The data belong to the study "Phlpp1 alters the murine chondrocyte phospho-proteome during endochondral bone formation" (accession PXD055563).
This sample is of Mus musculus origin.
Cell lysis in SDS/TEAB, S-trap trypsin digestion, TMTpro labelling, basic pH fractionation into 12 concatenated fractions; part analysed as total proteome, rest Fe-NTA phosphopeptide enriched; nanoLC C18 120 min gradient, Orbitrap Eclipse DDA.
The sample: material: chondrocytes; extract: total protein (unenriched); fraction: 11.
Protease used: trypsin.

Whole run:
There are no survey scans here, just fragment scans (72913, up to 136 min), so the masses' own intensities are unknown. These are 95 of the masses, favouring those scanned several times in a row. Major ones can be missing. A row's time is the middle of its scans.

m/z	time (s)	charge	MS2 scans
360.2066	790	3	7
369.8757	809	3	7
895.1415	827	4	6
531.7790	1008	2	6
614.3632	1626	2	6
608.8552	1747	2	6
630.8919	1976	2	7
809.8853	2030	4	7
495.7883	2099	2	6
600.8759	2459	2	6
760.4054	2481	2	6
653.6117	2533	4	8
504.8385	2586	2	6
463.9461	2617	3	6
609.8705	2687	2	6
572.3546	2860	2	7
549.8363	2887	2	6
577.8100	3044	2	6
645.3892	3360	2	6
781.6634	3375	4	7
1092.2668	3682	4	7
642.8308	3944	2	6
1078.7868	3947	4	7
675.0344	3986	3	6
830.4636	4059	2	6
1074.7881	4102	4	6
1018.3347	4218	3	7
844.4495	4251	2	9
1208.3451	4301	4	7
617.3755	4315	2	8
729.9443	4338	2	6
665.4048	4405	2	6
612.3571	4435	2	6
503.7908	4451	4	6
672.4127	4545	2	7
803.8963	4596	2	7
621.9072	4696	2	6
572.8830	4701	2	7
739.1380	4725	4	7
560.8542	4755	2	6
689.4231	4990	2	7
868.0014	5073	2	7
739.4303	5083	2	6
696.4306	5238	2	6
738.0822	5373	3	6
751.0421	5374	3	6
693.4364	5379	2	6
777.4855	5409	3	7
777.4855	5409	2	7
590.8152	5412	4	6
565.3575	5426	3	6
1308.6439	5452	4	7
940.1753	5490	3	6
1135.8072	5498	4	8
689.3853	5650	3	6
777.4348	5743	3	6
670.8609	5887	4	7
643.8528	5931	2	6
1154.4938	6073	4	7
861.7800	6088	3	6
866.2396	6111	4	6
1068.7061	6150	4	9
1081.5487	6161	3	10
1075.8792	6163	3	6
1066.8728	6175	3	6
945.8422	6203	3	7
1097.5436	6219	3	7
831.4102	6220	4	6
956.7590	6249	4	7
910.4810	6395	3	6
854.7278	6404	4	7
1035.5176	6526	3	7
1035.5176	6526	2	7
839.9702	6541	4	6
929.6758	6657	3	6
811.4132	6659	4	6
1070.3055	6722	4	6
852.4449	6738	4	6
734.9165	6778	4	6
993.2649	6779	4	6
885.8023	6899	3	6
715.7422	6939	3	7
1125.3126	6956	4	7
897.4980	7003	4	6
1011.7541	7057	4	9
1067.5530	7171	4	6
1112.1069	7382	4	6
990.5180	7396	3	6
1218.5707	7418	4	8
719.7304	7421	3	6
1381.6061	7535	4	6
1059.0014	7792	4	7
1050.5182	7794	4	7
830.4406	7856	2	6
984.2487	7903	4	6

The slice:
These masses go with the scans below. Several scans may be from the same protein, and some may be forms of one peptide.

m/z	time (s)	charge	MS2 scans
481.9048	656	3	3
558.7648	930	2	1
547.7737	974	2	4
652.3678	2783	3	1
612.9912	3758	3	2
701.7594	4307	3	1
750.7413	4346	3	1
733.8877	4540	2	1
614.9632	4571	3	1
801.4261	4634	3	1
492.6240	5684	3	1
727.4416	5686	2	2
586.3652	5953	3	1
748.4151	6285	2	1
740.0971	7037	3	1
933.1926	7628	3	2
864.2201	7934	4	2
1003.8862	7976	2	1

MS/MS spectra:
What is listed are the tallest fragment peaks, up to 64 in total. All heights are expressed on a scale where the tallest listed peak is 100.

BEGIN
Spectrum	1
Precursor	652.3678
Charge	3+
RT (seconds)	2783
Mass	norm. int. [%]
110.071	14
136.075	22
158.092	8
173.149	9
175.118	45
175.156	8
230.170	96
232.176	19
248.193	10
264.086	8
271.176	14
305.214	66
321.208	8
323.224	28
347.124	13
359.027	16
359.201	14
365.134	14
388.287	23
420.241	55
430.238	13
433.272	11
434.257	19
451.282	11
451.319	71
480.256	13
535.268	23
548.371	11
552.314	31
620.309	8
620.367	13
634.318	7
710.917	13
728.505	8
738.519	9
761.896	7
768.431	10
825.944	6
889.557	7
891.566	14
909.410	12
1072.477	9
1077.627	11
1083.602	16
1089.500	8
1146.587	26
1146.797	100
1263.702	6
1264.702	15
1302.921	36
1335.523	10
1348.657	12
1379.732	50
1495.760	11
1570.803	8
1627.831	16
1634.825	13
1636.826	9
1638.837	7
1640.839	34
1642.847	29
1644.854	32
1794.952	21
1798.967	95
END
Interpretation: (tmtpro)-N(deam)DTSGEYK(tmtpro)K(tmtpro)
Certainty: 0.99
Protein: Annexin A6 (Anxa6, P14824)
Peak labels: Imm-Y at 136.075 | cleaved tag at 305.214 | b1 at 420.241 | y1 at 451.319 | b2 at 535.268 | y7^2 at 710.917 | y8^2 at 768.431 | b6 at 909.410 | b7 at 1072.477

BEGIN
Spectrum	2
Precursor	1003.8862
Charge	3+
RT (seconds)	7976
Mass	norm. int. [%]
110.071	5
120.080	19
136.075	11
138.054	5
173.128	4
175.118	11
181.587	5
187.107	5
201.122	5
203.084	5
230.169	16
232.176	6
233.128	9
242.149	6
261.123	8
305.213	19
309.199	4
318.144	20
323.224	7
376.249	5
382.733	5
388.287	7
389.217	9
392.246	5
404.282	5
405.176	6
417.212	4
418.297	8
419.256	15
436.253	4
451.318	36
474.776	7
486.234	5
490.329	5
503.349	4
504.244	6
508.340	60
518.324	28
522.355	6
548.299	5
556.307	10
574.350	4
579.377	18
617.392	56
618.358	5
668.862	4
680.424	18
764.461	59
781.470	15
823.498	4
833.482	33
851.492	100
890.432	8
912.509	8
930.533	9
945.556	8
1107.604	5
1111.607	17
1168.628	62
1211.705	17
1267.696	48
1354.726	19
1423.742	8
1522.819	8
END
Interpretation: (tmtpro)-NVVFSPYGVSSVLAMLQMTTAGK(tmtpro) at M+1
Certainty: 0.99
Protein: Plasminogen activator inhibitor 1 (Serpine1, P22777)
Peak labels: Imm-F at 120.080 | Imm-Y at 136.075 | internal VS at 187.107 | internal AM at 203.084 | internal PY-CO at 233.128 | internal LQ at 242.149 | internal PY at 261.123 | cleaved tag at 305.213 | internal PYG at 318.144 | internal SPYG at 405.176 | internal PYGV at 417.212 | b1 at 419.256 | y1 at 451.318 | a2 at 490.329 | internal PYGVS at 504.244 | y2 at 508.340 | b2 at 518.324 | y3 at 579.377 | b3 at 617.392 | y4 at 680.424 | b4 at 764.461 | y5 at 781.470 | a5 at 823.498 | b5-H2O at 833.482 | b5 at 851.492 | y6 at 912.509 | b6-H2O at 930.533 | b7 at 1111.607 | b8 at 1168.628 | b9 at 1267.696 | b10 at 1354.726 | b11-H2O at 1423.742 | b12-H2O at 1522.819

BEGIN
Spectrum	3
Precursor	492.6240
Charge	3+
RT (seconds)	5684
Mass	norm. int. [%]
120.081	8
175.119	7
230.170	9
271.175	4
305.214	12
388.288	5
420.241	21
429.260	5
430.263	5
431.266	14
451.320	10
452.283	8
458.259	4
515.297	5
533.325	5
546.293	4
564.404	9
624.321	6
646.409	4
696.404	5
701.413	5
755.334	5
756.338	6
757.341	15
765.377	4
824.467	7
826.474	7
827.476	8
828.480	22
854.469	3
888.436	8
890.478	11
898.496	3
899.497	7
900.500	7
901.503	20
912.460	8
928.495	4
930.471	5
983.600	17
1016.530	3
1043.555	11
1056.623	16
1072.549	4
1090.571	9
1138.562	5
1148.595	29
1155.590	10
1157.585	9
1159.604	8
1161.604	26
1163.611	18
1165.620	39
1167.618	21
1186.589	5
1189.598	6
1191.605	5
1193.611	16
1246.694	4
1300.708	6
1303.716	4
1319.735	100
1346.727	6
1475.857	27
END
Interpretation: (tmtpro)-DLIEDLK(tmtpro) with a sodium ion in place of a proton (+21.982 Da) (unlocalised)
Certainty: 0.40
Protein: Annexin A6 (Anxa6, P14824) (or a close relative), if the peptide is right
Peak labels: cleaved tag at 305.214 | b1 at 420.241 | y1 at 451.320 | b2 at 533.325 | y2 at 564.404 | b3 at 646.409 | y3 at 701.413 | b5 at 912.460 | y6 at 1056.623 | parent at 1475.857

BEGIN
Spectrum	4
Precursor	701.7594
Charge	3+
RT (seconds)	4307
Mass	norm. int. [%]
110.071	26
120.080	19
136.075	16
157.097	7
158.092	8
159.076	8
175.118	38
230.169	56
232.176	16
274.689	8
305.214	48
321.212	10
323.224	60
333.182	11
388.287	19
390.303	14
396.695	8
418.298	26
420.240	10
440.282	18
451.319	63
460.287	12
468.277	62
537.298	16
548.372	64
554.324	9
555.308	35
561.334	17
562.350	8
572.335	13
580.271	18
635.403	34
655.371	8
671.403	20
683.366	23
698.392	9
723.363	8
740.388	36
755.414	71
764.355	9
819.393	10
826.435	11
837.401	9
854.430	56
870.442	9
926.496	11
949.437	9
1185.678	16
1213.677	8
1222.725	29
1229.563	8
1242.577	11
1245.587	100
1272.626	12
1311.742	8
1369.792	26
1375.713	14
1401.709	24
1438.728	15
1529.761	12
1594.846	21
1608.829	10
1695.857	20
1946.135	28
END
Interpretation: (tmtpro)-IK(tmtpro)EENFVSPK(tmtpro)
Certainty: 0.99
Protein: Insulin-like growth factor 2 mRNA-binding protein 3 (Igf2bp3, Q9CPN8)
Peak labels: Imm-F at 120.080 | y2^2 at 274.689 | cleaved tag at 305.214 | a1 at 390.303 | b1 at 418.298 | y1 at 451.319 | y2 at 548.372 | y3 at 635.403 | b5 at 1222.725 | b6 at 1369.792

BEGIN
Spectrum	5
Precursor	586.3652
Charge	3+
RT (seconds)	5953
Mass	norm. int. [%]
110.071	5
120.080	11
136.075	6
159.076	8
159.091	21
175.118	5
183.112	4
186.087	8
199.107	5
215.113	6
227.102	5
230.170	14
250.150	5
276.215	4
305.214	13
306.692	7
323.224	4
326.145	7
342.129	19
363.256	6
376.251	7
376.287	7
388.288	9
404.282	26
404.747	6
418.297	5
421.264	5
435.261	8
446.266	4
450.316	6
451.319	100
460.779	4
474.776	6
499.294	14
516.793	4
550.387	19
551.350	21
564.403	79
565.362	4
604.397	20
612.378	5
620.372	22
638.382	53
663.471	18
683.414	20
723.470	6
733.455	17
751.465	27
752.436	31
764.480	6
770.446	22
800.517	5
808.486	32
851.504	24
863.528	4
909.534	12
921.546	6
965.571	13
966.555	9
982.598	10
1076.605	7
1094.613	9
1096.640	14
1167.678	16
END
Interpretation: EVFK(tmtpro)TQGVIK(tmtpro)
Certainty: 0.98
Protein: DNA mismatch repair protein Msh2 (Msh2, P43247)
Peak labels: Imm-F at 120.080 | cleaved tag at 305.214 | b4^2 at 404.747 | b5-H2O^2 at 446.266 | y1 at 451.319 | y2 at 564.403 | y3 at 663.471 | b4 at 808.486 | b5 at 909.534 | b7-H2O at 1076.605 | b7 at 1094.613

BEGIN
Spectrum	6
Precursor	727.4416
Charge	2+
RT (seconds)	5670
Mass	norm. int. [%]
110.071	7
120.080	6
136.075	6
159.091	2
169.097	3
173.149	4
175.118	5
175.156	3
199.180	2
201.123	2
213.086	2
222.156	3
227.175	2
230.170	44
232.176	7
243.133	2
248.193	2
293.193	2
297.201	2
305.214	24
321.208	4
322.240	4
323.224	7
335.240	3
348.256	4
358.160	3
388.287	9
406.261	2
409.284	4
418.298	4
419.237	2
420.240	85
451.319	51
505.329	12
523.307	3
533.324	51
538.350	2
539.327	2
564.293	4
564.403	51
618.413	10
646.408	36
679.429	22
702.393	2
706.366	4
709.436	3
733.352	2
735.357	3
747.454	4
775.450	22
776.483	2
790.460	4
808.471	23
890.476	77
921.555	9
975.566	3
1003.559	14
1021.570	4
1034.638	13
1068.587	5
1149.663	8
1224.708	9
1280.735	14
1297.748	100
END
Interpretation: (tmtpro)-DLIEDLK(tmtpro)
Certainty: 0.99
Protein: Annexin A6 (Anxa6, P14824) (or a close relative)
Peak labels: internal LI-CO at 199.180 | internal LI at 227.175 | internal IE at 243.133 | cleaved tag at 305.214 | internal IED at 358.160 | b1 at 420.240 | y1 at 451.319 | a2 at 505.329 | b2 at 533.324 | y2 at 564.403 | a3 at 618.413 | b3 at 646.408 | y3 at 679.429 | a4 at 747.454 | b4 at 775.450 | y4-H2O at 790.460 | y4 at 808.471 | b5 at 890.476 | y5 at 921.555 | a6 at 975.566 | b6 at 1003.559 | y6 at 1034.638

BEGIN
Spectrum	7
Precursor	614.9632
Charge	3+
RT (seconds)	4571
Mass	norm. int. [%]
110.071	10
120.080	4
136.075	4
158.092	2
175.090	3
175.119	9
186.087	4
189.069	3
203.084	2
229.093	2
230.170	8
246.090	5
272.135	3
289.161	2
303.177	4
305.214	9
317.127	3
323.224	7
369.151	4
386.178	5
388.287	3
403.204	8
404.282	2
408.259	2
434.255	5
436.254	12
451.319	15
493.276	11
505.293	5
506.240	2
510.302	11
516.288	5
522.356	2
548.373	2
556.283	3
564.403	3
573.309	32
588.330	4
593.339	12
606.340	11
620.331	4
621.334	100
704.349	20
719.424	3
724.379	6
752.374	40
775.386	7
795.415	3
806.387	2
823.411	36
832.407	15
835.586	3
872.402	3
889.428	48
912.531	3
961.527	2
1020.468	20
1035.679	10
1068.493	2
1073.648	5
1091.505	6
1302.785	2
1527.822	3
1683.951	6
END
Interpretation: (tmtpro)-MGQMAMGGAMGINNR
Certainty: 0.99
Protein: Non-POU domain-containing octamer-binding protein (Nono, Q99K48)
Peak labels: y1-NH3 at 158.092 | internal MA-CO at 175.090 | y1 at 175.119 | internal GQ at 186.087 | internal MG at 189.069 | internal MA at 203.084 | internal NN at 229.093 | internal MGG at 246.090 | y2-NH3 at 272.135 | y2 at 289.161 | cleaved tag at 305.214 | internal GQM at 317.127 | y3-NH3 at 386.178 | y3 at 403.204 | a1 at 408.259 | b1 at 436.254 | b2 at 493.276 | y4 at 516.288 | y5-NH3 at 556.283 | y5 at 573.309 | a3 at 593.339 | b3 at 621.334 | y6 at 704.349 | a4 at 724.379 | b4 at 752.374 | y7 at 775.386 | a5 at 795.415 | b5-NH3 at 806.387 | b5 at 823.411 | y8 at 832.407 | y9-NH3 at 872.402 | y9 at 889.428 | y10 at 1020.468 | b8 at 1068.493 | y11 at 1091.505

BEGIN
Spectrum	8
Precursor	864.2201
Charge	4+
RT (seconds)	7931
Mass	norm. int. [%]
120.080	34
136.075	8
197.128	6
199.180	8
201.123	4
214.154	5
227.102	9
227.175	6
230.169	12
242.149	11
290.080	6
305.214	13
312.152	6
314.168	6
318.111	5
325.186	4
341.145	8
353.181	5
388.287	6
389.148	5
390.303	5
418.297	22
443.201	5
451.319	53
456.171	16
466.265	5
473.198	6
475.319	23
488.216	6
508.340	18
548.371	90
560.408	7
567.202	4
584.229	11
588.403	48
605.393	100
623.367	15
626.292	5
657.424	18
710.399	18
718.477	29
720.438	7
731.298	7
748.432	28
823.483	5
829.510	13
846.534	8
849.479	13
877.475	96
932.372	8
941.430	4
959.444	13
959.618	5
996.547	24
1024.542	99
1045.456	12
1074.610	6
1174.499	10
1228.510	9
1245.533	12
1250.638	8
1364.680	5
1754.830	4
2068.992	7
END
Interpretation: (tmtpro)-LGLC(cam)EFPENDQFSNLEALLIQIGPK(tmtpro)
Certainty: 0.99
Protein: DNA mismatch repair protein Msh2 (Msh2, P43247)
Peak labels: Imm-F at 120.080 | internal LL-CO at 199.180 | internal IQ-CO at 214.154 | internal PE at 227.102 | internal LL at 227.175 | internal IQ at 242.149 | internal C(cam)E at 290.080 | cleaved tag at 305.214 | internal LEA at 314.168 | internal PEN at 341.145 | a1 at 390.303 | b1 at 418.297 | y1 at 451.319 | internal PEND at 456.171 | b2 at 475.319 | internal FPEN at 488.216 | y2 at 548.371 | a3 at 560.408 | internal PENDQ at 584.229 | b3 at 588.403 | y3 at 605.393 | y4 at 718.477 | a4 at 720.438 | internal PENDQF at 731.298 | b4 at 748.432 | y5-NH3 at 829.510 | y5 at 846.534 | a5 at 849.479 | b5 at 877.475 | y6 at 959.618 | a6 at 996.547 | b6 at 1024.542 | b8 at 1250.638 | b9 at 1364.680 | b12 at 1754.830 | b15 at 2068.992

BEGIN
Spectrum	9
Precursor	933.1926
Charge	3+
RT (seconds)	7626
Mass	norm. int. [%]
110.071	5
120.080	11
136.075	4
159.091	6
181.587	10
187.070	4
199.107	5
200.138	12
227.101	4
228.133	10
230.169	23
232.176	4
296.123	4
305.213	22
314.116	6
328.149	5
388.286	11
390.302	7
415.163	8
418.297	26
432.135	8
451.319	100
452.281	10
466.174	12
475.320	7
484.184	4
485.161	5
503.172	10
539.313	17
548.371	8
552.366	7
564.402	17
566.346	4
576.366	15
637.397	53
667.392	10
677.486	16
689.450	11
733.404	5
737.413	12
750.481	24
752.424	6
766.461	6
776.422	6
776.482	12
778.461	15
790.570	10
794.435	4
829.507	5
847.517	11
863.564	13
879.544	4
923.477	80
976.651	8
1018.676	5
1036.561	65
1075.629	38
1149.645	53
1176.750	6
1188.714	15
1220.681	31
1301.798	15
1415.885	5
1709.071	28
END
Interpretation: (tmtpro)-FSPTGEILASGGDDAVILLWK(tmtpro)
Certainty: 0.99
Protein: Chromatin assembly factor 1 subunit B (Chaf1b, Q9D0N7)
Peak labels: Imm-F at 120.080 | Imm-W at 159.091 | internal GE at 187.070 | internal PT at 199.107 | cleaved tag at 305.213 | y1 at 451.319 | b1 at 452.281 | b2 at 539.313 | y2 at 637.397 | b4 at 737.413 | y3 at 750.481 | b5-H2O at 776.422 | b5 at 794.435 | y4 at 863.564 | b6 at 923.477 | y5 at 976.651 | b7 at 1036.561 | b8 at 1149.645 | b9 at 1220.681

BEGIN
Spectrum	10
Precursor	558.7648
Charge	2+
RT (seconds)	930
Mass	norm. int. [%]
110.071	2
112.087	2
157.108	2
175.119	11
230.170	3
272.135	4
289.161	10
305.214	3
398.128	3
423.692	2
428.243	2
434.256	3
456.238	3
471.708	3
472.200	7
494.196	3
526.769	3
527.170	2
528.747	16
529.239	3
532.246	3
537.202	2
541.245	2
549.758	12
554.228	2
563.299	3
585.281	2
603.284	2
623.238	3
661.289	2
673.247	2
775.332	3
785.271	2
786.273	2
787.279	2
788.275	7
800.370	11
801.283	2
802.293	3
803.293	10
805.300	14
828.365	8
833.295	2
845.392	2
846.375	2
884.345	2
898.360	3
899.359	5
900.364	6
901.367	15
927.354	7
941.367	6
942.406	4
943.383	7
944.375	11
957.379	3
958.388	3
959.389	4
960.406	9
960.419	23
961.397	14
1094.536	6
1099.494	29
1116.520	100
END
Interpretation: (tmtpro)-EEGGENR + a sodium ion in place of a proton (+21.982 Da) (site open)
Certainty: 0.40
Protein: Annexin A6 (Anxa6, P14824) (or a close relative), if the peptide is right
Peak labels: Imm-R-NH3 at 112.087 | y1-H2O at 157.108 | y1 at 175.119 | y2-NH3 at 272.135 | y2 at 289.161 | cleaved tag at 305.214 | b1 at 434.256 | y5 at 532.246 | parent-H2O^2 at 549.758 | b2 at 585.281 | a5 at 800.370 | b5 at 828.365 | b6 at 942.406 | parent at 1116.520

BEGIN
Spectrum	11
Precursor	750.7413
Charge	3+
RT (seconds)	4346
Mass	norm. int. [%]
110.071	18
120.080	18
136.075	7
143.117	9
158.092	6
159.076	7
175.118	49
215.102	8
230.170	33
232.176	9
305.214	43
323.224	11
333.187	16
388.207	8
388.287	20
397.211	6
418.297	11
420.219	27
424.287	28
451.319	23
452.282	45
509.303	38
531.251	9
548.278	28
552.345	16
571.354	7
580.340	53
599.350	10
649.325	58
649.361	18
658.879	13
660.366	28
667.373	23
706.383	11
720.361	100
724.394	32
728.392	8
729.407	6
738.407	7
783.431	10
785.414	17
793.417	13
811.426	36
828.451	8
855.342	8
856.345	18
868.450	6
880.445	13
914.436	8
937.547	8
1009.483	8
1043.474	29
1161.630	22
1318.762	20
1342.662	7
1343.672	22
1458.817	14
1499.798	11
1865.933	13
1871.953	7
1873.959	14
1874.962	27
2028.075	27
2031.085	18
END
Interpretation: (tmtpro)-FFEGM(ox)PEK(tmtpro)PSTTVR
Certainty: 0.99
Protein: DNA mismatch repair protein Msh2 (Msh2, P43247)
Peak labels: Imm-F at 120.080 | y1-NH3 at 158.092 | y1 at 175.118 | cleaved tag at 305.214 | a1 at 424.287 | b1 at 452.282 | a2 at 571.354 | b2 at 599.350 | y6 at 660.366 | y10-H2O^2 at 724.394 | b3 at 728.392 | parent-CH4SO^3 at 729.407 | b4 at 785.414 | b5-CH4SO at 868.450 | b5-H2O at 914.436 | y9 at 1318.762 | y11-CH4SO at 1458.817

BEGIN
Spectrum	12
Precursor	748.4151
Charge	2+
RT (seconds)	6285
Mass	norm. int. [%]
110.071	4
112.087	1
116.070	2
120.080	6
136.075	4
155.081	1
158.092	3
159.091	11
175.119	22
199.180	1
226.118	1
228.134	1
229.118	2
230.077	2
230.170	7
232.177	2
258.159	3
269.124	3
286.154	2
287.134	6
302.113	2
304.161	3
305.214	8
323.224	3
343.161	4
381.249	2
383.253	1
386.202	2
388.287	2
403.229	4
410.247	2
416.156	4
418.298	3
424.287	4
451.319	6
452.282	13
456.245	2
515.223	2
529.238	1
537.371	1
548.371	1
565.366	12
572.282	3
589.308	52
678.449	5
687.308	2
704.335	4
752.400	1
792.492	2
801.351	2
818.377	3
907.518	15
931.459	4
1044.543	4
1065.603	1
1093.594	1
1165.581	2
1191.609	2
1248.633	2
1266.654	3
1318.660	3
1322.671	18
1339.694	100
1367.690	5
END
Interpretation: (tmtpro)-FIINDWVER
Certainty: 0.99
Protein: Plasminogen activator inhibitor 1 (Serpine1, P22777)
Peak labels: Imm-R-NH3 at 112.087 | Imm-F at 120.080 | y1-NH3 at 158.092 | Imm-W at 159.091 | y1 at 175.119 | internal IN at 228.134 | internal VE at 229.118 | internal ND at 230.077 | y2-H2O at 286.154 | y2-NH3 at 287.134 | internal DW at 302.113 | y2 at 304.161 | cleaved tag at 305.214 | internal IND at 343.161 | y3-NH3 at 386.202 | y3 at 403.229 | internal NDW at 416.156 | a1 at 424.287 | b1 at 452.282 | internal IIND at 456.245 | internal NDWV at 515.223 | internal INDW at 529.238 | a2 at 537.371 | b2 at 565.366 | y4-NH3 at 572.282 | y4 at 589.308 | b3 at 678.449 | y5-NH3 at 687.308 | y5 at 704.335 | b4 at 792.492 | y6-NH3 at 801.351 | y6 at 818.377 | b5 at 907.518 | y7 at 931.459 | y8 at 1044.543 | a6 at 1065.603 | b6 at 1093.594

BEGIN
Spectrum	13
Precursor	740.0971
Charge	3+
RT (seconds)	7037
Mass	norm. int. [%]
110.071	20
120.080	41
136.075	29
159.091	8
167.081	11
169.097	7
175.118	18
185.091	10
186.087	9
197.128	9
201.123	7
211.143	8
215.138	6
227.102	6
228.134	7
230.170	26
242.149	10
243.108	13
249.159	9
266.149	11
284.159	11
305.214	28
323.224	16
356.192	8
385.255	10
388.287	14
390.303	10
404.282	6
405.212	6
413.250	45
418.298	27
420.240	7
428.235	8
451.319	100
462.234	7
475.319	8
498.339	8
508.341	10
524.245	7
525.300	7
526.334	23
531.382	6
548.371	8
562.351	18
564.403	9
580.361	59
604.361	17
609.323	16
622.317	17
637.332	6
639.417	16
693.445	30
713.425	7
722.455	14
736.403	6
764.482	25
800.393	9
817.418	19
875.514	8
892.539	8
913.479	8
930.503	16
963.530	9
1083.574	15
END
Interpretation: LYQGINQLPSVIQALEK(tmtpro)
Certainty: 0.99
Protein: DNA mismatch repair protein Msh2 (Msh2, P43247)
Peak labels: Imm-Y at 136.075 | a2 at 249.159 | internal PSV-H2O at 266.149 | internal PSV at 284.159 | cleaved tag at 305.214 | internal INQ at 356.192 | b3 at 405.212 | y1 at 451.319 | b4 at 462.234 | internal PSVIQ at 525.300 | y2-H2O at 562.351 | y2 at 580.361 | y3 at 693.445 | y4 at 764.482 | b7-NH3 at 800.393 | b7 at 817.418 | y5-NH3 at 875.514 | y5 at 892.539 | b8-NH3 at 913.479 | b8 at 930.503

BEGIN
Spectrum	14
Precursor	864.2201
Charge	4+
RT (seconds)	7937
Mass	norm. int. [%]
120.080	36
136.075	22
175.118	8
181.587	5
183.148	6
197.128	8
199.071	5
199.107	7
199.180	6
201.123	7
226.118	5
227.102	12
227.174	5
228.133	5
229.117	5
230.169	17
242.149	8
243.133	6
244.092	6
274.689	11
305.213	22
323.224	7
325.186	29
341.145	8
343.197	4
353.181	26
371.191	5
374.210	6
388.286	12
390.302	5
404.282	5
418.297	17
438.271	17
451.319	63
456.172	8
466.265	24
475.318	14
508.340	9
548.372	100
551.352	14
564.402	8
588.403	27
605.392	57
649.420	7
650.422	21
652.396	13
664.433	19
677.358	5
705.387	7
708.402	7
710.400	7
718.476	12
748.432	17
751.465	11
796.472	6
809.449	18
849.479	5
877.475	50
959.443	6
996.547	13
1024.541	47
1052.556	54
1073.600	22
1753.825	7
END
Same precursor as scan 8 and at about the same time. Shared peaks include scan 8's b3, b4, b5, b6, y1, y2, y3 and y4.
Interpretation: (tmtpro)-LGLC(cam)EFPENDQFSNLEALLIQIGPK(tmtpro)
Certainty: 0.90
Protein: DNA mismatch repair protein Msh2 (Msh2, P43247)
Peak labels: Imm-F at 120.080 | internal PE-CO at 199.107 | internal LL-CO at 199.180 | internal PE at 227.102 | internal LL at 227.174 | internal NL at 228.133 | internal IQ at 242.149 | internal LE at 243.133 | internal EN at 244.092 | y2^2 at 274.689 | cleaved tag at 305.213 | internal PEN at 341.145 | a1 at 390.302 | b1 at 418.297 | y1 at 451.319 | internal PEND at 456.172 | b2 at 475.318 | y2 at 548.372 | b3 at 588.403 | y3 at 605.392 | y4 at 718.476 | b4 at 748.432 | a5 at 849.479 | b5 at 877.475 | a6 at 996.547 | b6 at 1024.541

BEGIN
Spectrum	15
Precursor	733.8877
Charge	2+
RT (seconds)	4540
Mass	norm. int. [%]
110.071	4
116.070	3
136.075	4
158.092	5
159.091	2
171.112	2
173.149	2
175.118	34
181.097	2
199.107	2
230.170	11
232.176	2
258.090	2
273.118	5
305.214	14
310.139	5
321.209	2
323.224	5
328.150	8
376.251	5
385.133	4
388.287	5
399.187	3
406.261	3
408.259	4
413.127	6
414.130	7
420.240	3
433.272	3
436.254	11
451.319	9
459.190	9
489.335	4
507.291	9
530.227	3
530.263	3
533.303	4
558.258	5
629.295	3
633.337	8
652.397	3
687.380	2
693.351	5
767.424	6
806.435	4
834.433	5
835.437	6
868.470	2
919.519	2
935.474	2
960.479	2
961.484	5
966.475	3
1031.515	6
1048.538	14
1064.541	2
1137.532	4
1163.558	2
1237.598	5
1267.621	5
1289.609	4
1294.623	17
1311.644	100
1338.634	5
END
Interpretation: (tmtpro)-MAPTEMVIDR
Certainty: 0.99
Protein: Plasminogen activator inhibitor 1 (Serpine1, P22777)
Peak labels: y1-NH3 at 158.092 | y1 at 175.118 | y2-NH3 at 273.118 | cleaved tag at 305.214 | internal PTE-H2O at 310.139 | internal PTE at 328.150 | internal APTE at 399.187 | a1 at 408.259 | b1 at 436.254 | internal PTEM at 459.190 | b2 at 507.291 | internal PTEMV at 558.258 | y5 at 633.337 | b4-H2O at 687.380 | a5 at 806.435 | b5 at 834.433 | y8 at 960.479 | y9 at 1031.515 | b7 at 1064.541

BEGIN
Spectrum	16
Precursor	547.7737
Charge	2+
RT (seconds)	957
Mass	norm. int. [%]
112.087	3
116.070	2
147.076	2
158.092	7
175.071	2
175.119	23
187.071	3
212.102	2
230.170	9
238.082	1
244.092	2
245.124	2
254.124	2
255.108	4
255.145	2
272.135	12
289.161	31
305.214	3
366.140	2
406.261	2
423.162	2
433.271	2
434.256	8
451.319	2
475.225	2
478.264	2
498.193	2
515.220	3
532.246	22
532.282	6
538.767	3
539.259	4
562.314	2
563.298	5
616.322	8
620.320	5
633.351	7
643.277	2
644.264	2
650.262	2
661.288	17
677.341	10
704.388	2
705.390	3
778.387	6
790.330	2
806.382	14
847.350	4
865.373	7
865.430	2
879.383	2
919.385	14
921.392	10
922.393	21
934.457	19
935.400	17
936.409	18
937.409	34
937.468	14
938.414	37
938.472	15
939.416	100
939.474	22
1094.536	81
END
Interpretation: (tmtpro)-EEGGENR
Certainty: 0.99
Protein: Annexin A6 (Anxa6, P14824) (or a close relative)
Peak labels: Imm-R-NH3 at 112.087 | y1-NH3 at 158.092 | y1 at 175.119 | internal EGG at 244.092 | y2-NH3 at 272.135 | y2 at 289.161 | cleaved tag at 305.214 | a1 at 406.261 | b1 at 434.256 | y4 at 475.225 | y5-NH3 at 515.220 | y5 at 532.246 | parent-H2O^2 at 538.767 | parent-NH3^2 at 539.259 | b2 at 563.298 | b3 at 620.320 | y6-H2O at 643.277 | y6-NH3 at 644.264 | y6 at 661.288 | b4 at 677.341 | a5 at 778.387 | b5 at 806.382 | parent at 1094.536

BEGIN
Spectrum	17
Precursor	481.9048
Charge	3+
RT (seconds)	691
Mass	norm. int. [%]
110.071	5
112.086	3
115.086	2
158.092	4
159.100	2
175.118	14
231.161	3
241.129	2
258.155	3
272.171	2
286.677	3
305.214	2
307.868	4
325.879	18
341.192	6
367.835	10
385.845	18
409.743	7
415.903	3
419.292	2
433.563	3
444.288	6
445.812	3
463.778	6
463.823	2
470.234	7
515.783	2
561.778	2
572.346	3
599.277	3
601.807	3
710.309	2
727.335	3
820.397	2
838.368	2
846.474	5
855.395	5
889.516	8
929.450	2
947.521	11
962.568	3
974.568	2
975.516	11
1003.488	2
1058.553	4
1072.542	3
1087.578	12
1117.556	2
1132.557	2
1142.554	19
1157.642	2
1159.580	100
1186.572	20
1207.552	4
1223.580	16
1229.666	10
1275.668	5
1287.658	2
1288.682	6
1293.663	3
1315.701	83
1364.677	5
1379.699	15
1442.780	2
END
Interpretation: (tmtpro)-RQQEEM(ox)M(ox)R
Certainty: 0.90
Protein: Non-POU domain-containing octamer-binding protein (Nono, Q99K48)
Peak labels: Imm-R-NH3 at 112.086 | y1-NH3 at 158.092 | y1 at 175.118 | b1^2 at 231.161 | y2-CH4SO at 258.155 | b2-NH3^2 at 286.677 | cleaved tag at 305.214 | b6^2 at 561.778 | b2-NH3 at 572.346 | b4 at 846.474 | a5 at 947.521 | b5 at 975.516 | b6-CH4SO at 1058.553

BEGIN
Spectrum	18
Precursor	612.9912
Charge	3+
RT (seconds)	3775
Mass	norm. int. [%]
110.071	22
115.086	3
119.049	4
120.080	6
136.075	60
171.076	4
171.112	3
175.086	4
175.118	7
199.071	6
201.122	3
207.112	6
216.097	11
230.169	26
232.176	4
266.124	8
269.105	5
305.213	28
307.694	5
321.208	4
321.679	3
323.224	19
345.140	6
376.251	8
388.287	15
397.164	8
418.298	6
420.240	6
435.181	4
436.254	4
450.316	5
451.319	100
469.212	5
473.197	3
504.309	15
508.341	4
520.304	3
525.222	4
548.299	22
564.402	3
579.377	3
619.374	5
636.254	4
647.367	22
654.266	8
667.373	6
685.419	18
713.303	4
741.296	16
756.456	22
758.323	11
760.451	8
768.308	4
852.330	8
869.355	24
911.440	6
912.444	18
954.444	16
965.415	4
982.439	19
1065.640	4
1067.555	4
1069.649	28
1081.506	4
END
Interpretation: TNEQMHQLVAAYK(tmtpro)
Certainty: 0.99
Protein: Annexin A6 (Anxa6, P14824)
Peak labels: Imm-H at 110.071 | Imm-Y at 136.075 | internal VA at 171.112 | b2-NH3 at 199.071 | b2 at 216.097 | internal HQ at 266.124 | internal MH at 269.105 | cleaved tag at 305.213 | y2^2 at 307.694 | b3 at 345.140 | internal QMH at 397.164 | b7^2 at 435.181 | y1 at 451.319 | b4 at 473.197 | internal QMHQ at 525.222 | y3 at 685.419 | a6 at 713.303 | b6 at 741.296 | y4 at 756.456 | b7-NH3 at 852.330 | b7 at 869.355 | a8 at 954.444 | b8-NH3 at 965.415 | b8 at 982.439 | b9 at 1081.506

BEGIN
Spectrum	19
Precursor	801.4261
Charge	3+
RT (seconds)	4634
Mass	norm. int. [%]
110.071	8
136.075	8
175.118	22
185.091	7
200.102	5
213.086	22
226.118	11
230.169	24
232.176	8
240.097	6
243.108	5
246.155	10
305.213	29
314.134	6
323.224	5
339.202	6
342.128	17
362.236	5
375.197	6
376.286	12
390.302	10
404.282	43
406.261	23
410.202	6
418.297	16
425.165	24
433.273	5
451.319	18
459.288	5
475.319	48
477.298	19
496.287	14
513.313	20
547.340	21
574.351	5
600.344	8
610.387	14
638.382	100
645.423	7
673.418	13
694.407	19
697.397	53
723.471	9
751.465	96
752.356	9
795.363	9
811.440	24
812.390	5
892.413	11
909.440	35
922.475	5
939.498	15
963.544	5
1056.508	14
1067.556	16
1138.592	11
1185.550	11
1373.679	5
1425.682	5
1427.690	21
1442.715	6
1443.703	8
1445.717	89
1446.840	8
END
Interpretation: (tmtpro)-VAYIPDETAAQQNPSPQLR
Certainty: 0.99
Protein: Insulin-like growth factor 2 mRNA-binding protein 3 (Igf2bp3, Q9CPN8)
Peak labels: Imm-Y at 136.075 | y1 at 175.118 | internal PS at 185.091 | internal AQ at 200.102 | internal PD at 213.086 | internal PQ at 226.118 | internal QN at 243.108 | cleaved tag at 305.213 | internal PQL at 339.202 | internal PDE at 342.128 | a1 at 376.286 | b1 at 404.282 | internal PSPQ at 410.202 | b2 at 475.319 | y4-NH3 at 496.287 | y4 at 513.313 | y5 at 600.344 | a3 at 610.387 | b3 at 638.382 | y6 at 697.397 | a4 at 723.471 | b4 at 751.465 | y7 at 811.440 | y8-NH3 at 922.475 | y8 at 939.498 | b6 at 963.544 | y9 at 1067.556 | y10 at 1138.592

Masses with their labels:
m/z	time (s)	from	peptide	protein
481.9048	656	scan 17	(tmtpro)-RQQEEM(ox)M(ox)R	Nono
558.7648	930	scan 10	(tmtpro)-EEGGENR plus a sodium ion in place of a proton (+21.982 Da), site not determined (only a guess)	Anxa6 (or a close relative), if the peptide is right
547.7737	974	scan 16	(tmtpro)-EEGGENR	Anxa6 (or a close relative)
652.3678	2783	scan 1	(tmtpro)-N(deam)DTSGEYK(tmtpro)K(tmtpro)	Anxa6
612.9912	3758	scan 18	TNEQMHQLVAAYK(tmtpro)	Anxa6
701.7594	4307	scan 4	(tmtpro)-IK(tmtpro)EENFVSPK(tmtpro)	Igf2bp3
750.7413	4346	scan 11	(tmtpro)-FFEGM(ox)PEK(tmtpro)PSTTVR	Msh2
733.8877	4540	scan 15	(tmtpro)-MAPTEMVIDR	Serpine1
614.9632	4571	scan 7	(tmtpro)-MGQMAMGGAMGINNR	Nono
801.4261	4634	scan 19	(tmtpro)-VAYIPDETAAQQNPSPQLR	Igf2bp3
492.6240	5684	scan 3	(tmtpro)-DLIEDLK(tmtpro) with a sodium ion in place of a proton (+21.982 Da) (unlocalised) (only a guess)	Anxa6 (or a close relative), if the peptide is right
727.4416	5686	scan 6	(tmtpro)-DLIEDLK(tmtpro)	Anxa6 (or a close relative)
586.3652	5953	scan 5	EVFK(tmtpro)TQGVIK(tmtpro)	Msh2
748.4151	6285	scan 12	(tmtpro)-FIINDWVER	Serpine1
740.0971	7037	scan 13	LYQGINQLPSVIQALEK(tmtpro)	Msh2
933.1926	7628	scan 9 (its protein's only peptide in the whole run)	(tmtpro)-FSPTGEILASGGDDAVILLWK(tmtpro)	Chaf1b (rests on one peptide)
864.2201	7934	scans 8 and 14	(tmtpro)-LGLC(cam)EFPENDQFSNLEALLIQIGPK(tmtpro)	Msh2
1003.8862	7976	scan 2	(tmtpro)-NVVFSPYGVSSVLAMLQMTTAGK(tmtpro) at M+1	Serpine1

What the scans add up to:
- Scans 1, 6, 16 and 18: 4 peptides of Annexin A6 (Anxa6, P14824). These scans cover residues 69-75, 123-135, 307-315 and 510-516 of its 673 residues. 2 of the peptides could also come from a close relative. Scans 3 and 10 may belong here too.
- Scans 2, 12 and 15: 3 peptides of Plasminogen activator inhibitor 1 (Serpine1, P22777). These scans cover residues 54-76, 157-165 and 370-379 of its 402 residues.
- Scans 4 and 19: 2 peptides of Insulin-like growth factor 2 mRNA-binding protein 3 (Igf2bp3, Q9CPN8). These scans cover residues 151-169 and 474-483 of its 579 residues.
- Scans 5, 8, 11, 13 and 14: 4 peptides of DNA mismatch repair protein Msh2 (Msh2, P43247). These scans cover residues 22-35, 56-65, 173-197 and 407-423 of its 935 residues.
- Scans 7 and 17: 2 peptides of Non-POU domain-containing octamer-binding protein (Nono, Q99K48). These scans cover residues 359-366 and 386-400 of its 473 residues.